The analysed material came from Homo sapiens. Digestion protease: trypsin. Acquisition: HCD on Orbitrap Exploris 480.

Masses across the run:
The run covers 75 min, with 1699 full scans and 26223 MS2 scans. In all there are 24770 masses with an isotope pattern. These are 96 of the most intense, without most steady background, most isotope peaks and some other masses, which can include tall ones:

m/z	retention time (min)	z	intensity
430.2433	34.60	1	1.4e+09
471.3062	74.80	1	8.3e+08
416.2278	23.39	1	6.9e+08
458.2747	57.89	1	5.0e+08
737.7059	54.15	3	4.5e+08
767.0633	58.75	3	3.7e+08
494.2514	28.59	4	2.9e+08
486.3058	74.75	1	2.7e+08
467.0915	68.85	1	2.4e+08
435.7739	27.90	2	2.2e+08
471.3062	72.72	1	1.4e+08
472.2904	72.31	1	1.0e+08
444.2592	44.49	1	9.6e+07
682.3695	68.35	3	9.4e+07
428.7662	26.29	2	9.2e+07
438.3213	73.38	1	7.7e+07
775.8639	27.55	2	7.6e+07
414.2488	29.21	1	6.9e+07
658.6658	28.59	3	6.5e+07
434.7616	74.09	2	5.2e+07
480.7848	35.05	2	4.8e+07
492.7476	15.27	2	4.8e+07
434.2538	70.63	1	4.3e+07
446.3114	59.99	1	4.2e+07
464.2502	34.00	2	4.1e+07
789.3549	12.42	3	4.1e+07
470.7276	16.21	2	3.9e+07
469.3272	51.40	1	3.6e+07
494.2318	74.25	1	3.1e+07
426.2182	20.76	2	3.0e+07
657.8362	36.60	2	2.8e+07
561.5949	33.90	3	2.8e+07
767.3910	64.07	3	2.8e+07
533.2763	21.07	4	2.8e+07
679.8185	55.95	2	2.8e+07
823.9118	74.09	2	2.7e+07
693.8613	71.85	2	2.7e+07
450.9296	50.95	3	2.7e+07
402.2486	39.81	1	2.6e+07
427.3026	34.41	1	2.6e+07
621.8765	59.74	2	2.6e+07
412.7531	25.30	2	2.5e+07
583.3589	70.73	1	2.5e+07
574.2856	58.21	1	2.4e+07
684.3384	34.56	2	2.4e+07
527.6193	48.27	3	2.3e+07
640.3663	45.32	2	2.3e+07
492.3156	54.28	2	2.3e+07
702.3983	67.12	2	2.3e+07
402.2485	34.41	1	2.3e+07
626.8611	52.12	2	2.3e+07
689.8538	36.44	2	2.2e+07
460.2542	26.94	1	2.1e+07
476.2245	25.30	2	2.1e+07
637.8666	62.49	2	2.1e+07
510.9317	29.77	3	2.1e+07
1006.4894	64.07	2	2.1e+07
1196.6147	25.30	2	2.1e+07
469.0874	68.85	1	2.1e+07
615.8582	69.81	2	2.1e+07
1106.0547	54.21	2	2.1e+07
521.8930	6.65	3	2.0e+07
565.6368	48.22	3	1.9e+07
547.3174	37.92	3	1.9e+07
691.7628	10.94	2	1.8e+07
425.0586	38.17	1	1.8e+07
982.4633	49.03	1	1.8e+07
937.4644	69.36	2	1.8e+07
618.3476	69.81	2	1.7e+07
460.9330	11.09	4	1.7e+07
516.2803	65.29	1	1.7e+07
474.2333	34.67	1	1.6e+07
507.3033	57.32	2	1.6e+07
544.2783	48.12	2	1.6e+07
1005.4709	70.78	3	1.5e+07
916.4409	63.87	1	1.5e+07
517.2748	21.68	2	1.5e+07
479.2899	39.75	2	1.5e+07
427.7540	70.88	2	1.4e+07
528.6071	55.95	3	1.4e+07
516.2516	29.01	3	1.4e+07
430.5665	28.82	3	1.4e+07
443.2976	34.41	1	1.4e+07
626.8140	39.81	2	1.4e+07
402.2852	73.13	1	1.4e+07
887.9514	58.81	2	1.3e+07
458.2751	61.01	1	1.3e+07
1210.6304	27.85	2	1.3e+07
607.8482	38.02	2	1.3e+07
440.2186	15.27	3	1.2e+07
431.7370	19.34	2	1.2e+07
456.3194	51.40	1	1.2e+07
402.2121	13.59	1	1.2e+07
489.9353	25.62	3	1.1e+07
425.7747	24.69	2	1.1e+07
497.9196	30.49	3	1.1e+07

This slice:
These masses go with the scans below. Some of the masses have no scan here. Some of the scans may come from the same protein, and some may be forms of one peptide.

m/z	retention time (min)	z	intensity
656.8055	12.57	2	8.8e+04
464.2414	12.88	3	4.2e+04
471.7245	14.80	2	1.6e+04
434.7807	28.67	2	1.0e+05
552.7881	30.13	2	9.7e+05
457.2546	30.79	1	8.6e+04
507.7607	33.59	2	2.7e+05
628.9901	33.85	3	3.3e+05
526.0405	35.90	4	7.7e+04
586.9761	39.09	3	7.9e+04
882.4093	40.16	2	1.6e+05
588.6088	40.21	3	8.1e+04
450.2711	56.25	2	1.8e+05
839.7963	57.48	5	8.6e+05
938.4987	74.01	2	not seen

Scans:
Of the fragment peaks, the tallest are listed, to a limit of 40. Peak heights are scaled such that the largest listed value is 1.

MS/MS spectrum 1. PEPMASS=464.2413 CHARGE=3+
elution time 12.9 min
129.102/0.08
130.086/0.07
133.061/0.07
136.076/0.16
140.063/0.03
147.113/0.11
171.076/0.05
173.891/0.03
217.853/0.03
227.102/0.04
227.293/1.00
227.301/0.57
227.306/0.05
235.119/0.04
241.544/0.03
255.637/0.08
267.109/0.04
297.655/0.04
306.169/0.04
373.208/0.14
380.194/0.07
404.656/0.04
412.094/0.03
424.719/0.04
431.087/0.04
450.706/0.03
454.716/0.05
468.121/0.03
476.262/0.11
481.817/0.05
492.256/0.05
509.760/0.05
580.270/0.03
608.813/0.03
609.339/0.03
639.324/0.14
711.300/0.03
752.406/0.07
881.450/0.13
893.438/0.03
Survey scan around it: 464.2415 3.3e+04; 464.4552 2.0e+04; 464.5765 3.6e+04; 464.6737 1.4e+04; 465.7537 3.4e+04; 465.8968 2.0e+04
Candidate sequences:
- GRVYYLEHPEK (99%)
Assignments:
- 147.113: y1
- 373.208: y3
- 255.637: y4++
- 476.262: b4
- 639.324: b5
- 752.406: b6
- 881.450: b7
- 509.760: b8++
- 129.102: y1-H2O
- 130.086: y1-NH3
- 492.256: y4-H2O
- 380.194: int LEH
- 136.076: immonium Y

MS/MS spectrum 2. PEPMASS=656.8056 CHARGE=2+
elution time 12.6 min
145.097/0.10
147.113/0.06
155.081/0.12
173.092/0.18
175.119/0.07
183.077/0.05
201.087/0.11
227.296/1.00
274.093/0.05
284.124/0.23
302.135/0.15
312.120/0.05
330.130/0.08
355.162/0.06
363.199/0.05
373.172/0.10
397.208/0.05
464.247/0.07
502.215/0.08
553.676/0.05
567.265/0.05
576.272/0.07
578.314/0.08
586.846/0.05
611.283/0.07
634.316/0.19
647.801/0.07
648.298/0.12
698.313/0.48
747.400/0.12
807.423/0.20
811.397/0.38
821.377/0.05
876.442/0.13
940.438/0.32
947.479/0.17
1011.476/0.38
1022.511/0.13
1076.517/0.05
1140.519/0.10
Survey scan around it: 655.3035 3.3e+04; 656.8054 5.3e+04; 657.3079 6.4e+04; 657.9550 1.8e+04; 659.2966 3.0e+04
Candidate sequences:
- ATEAEISM(+15.99)TSTR (99%)
Assignments:
- 175.119: y1
- 363.199: y3
- 464.247: y4
- 611.283: y5
- 698.313: y6
- 811.397: y7
- 940.438: y8
- 1011.476: y9
- 1140.519: y10
- 173.092: b2
- 302.135: b3
- 373.172: b4
- 502.215: b5
- 634.316: y6-CH4SO
- 747.400: y7-CH4SO
- 876.442: y8-CH4SO
- 947.479: y9-CH4SO
- 1076.517: y10-CH4SO
- 155.081: b2-H2O
- 284.124: b3-H2O
- 355.162: b4-H2O
- 145.097: a2
- 647.801: precursor-H2O++
- 648.298: precursor-NH3++
- 183.077: int EA-H2O
- 201.087: int EA
- 312.120: int EAE-H2O
- 330.130: int EAE

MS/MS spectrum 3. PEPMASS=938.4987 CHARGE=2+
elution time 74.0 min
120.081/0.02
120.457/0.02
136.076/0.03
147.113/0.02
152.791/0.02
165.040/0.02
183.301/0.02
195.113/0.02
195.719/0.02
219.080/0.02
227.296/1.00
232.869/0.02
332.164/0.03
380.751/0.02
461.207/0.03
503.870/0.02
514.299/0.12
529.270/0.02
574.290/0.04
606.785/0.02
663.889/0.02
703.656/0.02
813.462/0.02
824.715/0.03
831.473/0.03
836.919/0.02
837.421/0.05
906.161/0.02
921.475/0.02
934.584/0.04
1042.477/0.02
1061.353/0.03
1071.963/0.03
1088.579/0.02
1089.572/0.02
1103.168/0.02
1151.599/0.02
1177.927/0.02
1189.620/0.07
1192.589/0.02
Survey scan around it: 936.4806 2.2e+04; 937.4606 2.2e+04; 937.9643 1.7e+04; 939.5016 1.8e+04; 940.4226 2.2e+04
Candidate sequences:
- M(+15.99)ALELLTQEFGIPIER (99%)
Assignments:
- 514.299: y4
- 831.473: y7
- 1088.579: y9
- 1189.620: y10
- 219.080: b2
- 332.164: b3
- 461.207: b4
- 574.290: b5
- 1192.589: b10
- 813.462: y7-H2O
- 120.081: immonium F

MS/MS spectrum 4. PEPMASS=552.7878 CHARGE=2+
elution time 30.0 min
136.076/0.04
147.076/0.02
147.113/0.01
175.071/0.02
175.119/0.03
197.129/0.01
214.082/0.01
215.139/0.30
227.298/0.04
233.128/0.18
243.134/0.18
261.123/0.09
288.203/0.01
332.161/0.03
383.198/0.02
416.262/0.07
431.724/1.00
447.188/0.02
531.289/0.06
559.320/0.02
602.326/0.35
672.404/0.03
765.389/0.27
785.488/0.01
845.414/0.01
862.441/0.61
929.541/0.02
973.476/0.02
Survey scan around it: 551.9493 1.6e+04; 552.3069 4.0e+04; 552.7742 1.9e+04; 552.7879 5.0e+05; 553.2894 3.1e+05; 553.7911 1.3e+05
Candidate sequences:
- LEPYADQLR (99%)
Assignments:
- 175.119: y1
- 288.203: y2
- 416.262: y3
- 531.289: y4
- 602.326: y5
- 765.389: y6
- 383.198: y6++
- 862.441: y7
- 431.724: y7++
- 243.134: b2
- 845.414: y7-NH3
- 973.476: y8-H2O
- 215.139: a2
- 233.128: int PY-CO
- 261.123: int PY
- 332.161: int PYA
- 447.188: int PYAD
- 136.076: immonium Y

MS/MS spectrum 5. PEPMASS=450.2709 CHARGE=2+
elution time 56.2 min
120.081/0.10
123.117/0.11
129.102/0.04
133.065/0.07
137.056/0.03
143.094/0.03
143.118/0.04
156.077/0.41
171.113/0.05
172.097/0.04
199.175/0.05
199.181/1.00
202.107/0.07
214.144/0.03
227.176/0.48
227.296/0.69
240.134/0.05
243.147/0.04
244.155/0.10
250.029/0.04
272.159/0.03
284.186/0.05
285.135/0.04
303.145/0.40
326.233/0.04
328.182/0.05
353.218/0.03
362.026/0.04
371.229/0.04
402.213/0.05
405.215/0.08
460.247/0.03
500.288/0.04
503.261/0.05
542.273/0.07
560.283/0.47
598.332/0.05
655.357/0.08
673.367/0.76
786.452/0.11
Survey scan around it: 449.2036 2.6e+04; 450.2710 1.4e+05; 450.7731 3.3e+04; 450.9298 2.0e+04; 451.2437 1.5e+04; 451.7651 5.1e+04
Candidate sequences:
- LLIGTVFH (95%)
- ILIGTVFH (5%)
I/L variants: identical fragment masses.
Assignments (first sequence):
- 156.077: y1
- 303.145: y2
- 402.213: y3
- 503.261: y4
- 560.283: y5
- 673.367: y6
- 786.452: y7
- 227.176: b2
- 285.135: y2-H2O
- 542.273: y5-H2O
- 655.357: y6-H2O
- 328.182: y6-H2O++
- 199.181: a2
- 143.118: int IG-CO
- 171.113: int IG
- 272.159: int IGT
- 371.229: int IGTV
- 405.215: int GTVF
- 120.081: immonium F

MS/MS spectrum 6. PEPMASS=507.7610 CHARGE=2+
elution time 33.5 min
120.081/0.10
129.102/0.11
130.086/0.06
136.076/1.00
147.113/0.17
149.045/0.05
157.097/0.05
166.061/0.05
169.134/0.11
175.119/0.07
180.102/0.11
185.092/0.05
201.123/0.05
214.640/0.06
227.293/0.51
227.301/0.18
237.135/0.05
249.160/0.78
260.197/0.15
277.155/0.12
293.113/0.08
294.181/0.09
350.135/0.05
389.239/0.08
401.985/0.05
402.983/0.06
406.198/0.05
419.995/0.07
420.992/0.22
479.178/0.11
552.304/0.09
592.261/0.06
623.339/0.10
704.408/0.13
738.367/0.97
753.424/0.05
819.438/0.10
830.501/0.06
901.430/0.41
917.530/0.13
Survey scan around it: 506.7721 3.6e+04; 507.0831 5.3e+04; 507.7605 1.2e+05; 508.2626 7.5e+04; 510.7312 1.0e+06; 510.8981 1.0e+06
Candidate sequences:
- LYDAYELK (99%)
Assignments:
- 147.113: y1
- 260.197: y2
- 389.239: y3
- 552.304: y4
- 623.339: y5
- 738.367: y6
- 901.430: y7
- 277.155: b2
- 129.102: y1-H2O
- 130.086: y1-NH3
- 249.160: a2
- 293.113: int YE
- 350.135: int YDA
- 406.198: int YEL
- 479.178: int DAYE
- 136.076: immonium Y

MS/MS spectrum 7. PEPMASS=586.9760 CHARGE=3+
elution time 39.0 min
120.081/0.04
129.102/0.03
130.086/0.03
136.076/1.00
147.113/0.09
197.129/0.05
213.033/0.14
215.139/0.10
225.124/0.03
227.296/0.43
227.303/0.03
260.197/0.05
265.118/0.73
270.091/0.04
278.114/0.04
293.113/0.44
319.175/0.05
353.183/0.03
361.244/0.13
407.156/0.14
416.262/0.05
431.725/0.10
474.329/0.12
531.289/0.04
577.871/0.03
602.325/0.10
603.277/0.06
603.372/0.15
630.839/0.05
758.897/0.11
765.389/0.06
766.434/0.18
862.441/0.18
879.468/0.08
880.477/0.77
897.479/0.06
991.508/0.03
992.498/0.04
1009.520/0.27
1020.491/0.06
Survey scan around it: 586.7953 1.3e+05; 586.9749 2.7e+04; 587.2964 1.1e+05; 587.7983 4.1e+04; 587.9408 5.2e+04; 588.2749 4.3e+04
Relative to scan 4, the neutral mass is about 654.35 Da heavier. Shared peaks include scan 4's y3, y4, y5, y6, y7 and y7++. Moved by the same mass: that scan's b2 to 897.479 (b7 here).
Candidate sequences:
- ELQQRLEPYADQLR (99%)
Assignments:
- 416.262: y3
- 531.289: y4
- 602.325: y5
- 765.389: y6
- 862.441: y7
- 431.725: y7++
- 630.839: y10++
- 758.897: y12++
- 897.479: b7
- 225.124: b2-H2O
- 353.183: b3-H2O
- 319.175: b5-H2O++
- 879.468: b7-H2O
- 215.139: a2
- 136.076: immonium Y

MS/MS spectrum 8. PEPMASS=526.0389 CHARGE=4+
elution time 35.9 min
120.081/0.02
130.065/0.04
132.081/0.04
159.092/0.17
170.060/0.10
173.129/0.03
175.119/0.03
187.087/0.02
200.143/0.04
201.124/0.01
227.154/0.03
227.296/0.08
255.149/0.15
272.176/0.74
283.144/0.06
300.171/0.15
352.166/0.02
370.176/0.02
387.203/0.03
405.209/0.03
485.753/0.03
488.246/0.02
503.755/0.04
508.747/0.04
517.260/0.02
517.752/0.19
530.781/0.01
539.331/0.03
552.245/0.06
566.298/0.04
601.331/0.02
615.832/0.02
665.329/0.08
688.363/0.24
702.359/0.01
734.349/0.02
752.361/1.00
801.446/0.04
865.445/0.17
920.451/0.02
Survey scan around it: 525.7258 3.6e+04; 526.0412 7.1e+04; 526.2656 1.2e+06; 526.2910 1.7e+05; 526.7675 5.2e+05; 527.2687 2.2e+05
Candidate sequences: none found

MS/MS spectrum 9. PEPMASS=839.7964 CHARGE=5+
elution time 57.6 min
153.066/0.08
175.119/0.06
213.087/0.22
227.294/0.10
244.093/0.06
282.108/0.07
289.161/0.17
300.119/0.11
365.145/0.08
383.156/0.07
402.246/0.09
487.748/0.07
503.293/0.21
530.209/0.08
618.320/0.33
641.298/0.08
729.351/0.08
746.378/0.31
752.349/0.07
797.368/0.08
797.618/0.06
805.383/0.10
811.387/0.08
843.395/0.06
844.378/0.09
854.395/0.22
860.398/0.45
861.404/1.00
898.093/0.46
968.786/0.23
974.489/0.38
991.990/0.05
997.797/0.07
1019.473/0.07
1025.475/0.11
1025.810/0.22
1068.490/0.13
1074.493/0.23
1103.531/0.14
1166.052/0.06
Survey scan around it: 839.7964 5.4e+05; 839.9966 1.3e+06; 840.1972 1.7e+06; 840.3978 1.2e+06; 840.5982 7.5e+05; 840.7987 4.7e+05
Candidate sequences:
- EQGLRDIASTPHELYRN(+0.98)DYATM(+15.99)LPDSTEIDQDTINR (45%)
- EQ(+0.98)GLRDIASTPHELYRNDYATM(+15.99)LPDSTEIDQDTINR (25%)
- something unlisted (30%)
Localization is not certain.
Assignments (first sequence):
- 175.119: y1
- 289.161: y2
- 402.246: y3
- 503.293: y4
- 618.320: y5
- 746.378: y6
- 861.404: y7
- 974.489: y8
- 487.748: y8++
- 1103.531: y9
- 752.349: y13++
- 1166.052: b20++
- 811.387: b21+++
- 860.398: b22+++
- 898.093: b23+++
- 968.786: b25+++
- 997.797: b26+++
- 1074.493: b28+++
- 729.351: y6-NH3
- 843.395: y7-H2O
- 844.378: y7-NH3
- 213.087: int PD
- 244.093: int DQ
- 282.108: int PDS-H2O
- 300.119: int PDS
- 530.209: int PDSTE

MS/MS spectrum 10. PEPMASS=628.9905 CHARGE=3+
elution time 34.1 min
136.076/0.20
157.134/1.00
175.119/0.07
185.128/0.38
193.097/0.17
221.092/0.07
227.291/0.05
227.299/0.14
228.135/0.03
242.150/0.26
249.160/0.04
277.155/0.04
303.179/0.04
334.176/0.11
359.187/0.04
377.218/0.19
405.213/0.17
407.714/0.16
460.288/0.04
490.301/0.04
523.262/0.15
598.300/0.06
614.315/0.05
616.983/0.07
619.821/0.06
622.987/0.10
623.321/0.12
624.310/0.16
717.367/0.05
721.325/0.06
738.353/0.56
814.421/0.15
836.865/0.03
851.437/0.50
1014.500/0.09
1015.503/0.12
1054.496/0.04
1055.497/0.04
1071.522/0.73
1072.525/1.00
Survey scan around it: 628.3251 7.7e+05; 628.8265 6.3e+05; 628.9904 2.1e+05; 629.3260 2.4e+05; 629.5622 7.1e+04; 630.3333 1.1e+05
Candidate sequences:
- EQGLRDIASTPHELYR (60%)
- something unlisted (40%)
Assignments:
- 175.119: y1
- 717.367: y5
- 359.187: y5++
- 814.421: y6
- 407.714: y6++
- 622.987: precursor-H2O+++
- 623.321: precursor-NH3+++
- 136.076: immonium Y
Probably mixed in: AIGYLNTGYQR, 2+, precursor 628.32. Ions: b2 185.128, b3 242.150, y2 303.179, b4 405.213, y4 523.262, y5 624.310, y6 738.353, y7 851.437, y8 1014.500, y9 1071.522

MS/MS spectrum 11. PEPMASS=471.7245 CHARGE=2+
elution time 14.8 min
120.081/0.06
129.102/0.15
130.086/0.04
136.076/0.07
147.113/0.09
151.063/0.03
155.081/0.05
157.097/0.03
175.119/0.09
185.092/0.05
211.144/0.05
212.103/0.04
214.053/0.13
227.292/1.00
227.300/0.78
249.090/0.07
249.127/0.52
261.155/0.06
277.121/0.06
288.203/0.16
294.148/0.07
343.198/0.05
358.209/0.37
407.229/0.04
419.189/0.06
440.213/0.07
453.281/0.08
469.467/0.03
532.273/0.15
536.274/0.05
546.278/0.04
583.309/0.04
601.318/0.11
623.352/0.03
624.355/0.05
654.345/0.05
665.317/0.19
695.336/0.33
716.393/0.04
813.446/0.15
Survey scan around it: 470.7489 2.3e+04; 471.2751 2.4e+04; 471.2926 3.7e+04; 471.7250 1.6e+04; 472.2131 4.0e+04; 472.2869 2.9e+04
Candidate sequences: unknown

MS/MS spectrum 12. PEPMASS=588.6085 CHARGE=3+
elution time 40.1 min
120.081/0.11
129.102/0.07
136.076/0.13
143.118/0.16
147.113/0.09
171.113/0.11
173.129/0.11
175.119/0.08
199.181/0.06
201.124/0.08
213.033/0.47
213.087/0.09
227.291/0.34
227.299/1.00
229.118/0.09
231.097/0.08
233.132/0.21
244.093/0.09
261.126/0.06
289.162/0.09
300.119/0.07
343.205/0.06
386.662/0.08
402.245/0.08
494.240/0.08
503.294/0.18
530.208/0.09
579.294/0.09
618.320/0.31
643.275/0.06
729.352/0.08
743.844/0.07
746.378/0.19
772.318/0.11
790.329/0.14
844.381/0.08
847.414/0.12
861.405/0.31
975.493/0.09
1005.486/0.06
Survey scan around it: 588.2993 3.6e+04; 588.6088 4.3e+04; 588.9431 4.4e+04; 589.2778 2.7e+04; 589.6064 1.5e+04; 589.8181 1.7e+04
Candidate sequences:
- M(+15.99)LPDSTEIDQDTINR (98%)
Assignments:
- 175.119: y1
- 289.162: y2
- 402.245: y3
- 503.294: y4
- 618.320: y5
- 746.378: y6
- 861.405: y7
- 261.126: b2
- 790.329: b7
- 729.352: y6-NH3
- 844.381: y7-NH3
- 643.275: b6-H2O
- 772.318: b7-H2O
- 233.132: a2
- 300.119: int PDS
- 530.208: int PDSTE

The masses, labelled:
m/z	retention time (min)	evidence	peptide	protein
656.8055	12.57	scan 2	ATEAEISM(+15.99)TSTR	AMBP
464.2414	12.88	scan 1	GRVYYLEHPEK	HAPLN3
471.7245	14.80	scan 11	unassigned	-
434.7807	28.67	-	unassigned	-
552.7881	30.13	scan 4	LEPYADQLR	APOA4
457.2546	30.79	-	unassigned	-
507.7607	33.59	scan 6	LYDAYELK	ANXA5
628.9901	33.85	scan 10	EQGLRDIASTPHELYR (uncertain)	COL6A2, if the peptide is right
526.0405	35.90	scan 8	unassigned	-
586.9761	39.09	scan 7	ELQQRLEPYADQLR	APOA4
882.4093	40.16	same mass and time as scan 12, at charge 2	M(+15.99)LPDSTEIDQDTINR	COL6A2
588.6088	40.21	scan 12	M(+15.99)LPDSTEIDQDTINR	COL6A2
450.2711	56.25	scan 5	LLIGTVFH	PON1 (or a close relative)
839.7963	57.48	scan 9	EQGLRDIASTPHELYRN(+0.98)DYATM(+15.99)LPDSTEIDQDTINR (only a guess)	COL6A2, if the peptide is right
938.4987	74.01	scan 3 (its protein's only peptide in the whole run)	M(+15.99)ALELLTQEFGIPIER	AARS1 (rests on one peptide)

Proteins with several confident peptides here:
- Scans 4 and 7: 2 peptides of Apolipoprotein A-IV (APOA4, P06727). These scans cover residues 130-143 of its 396 residues.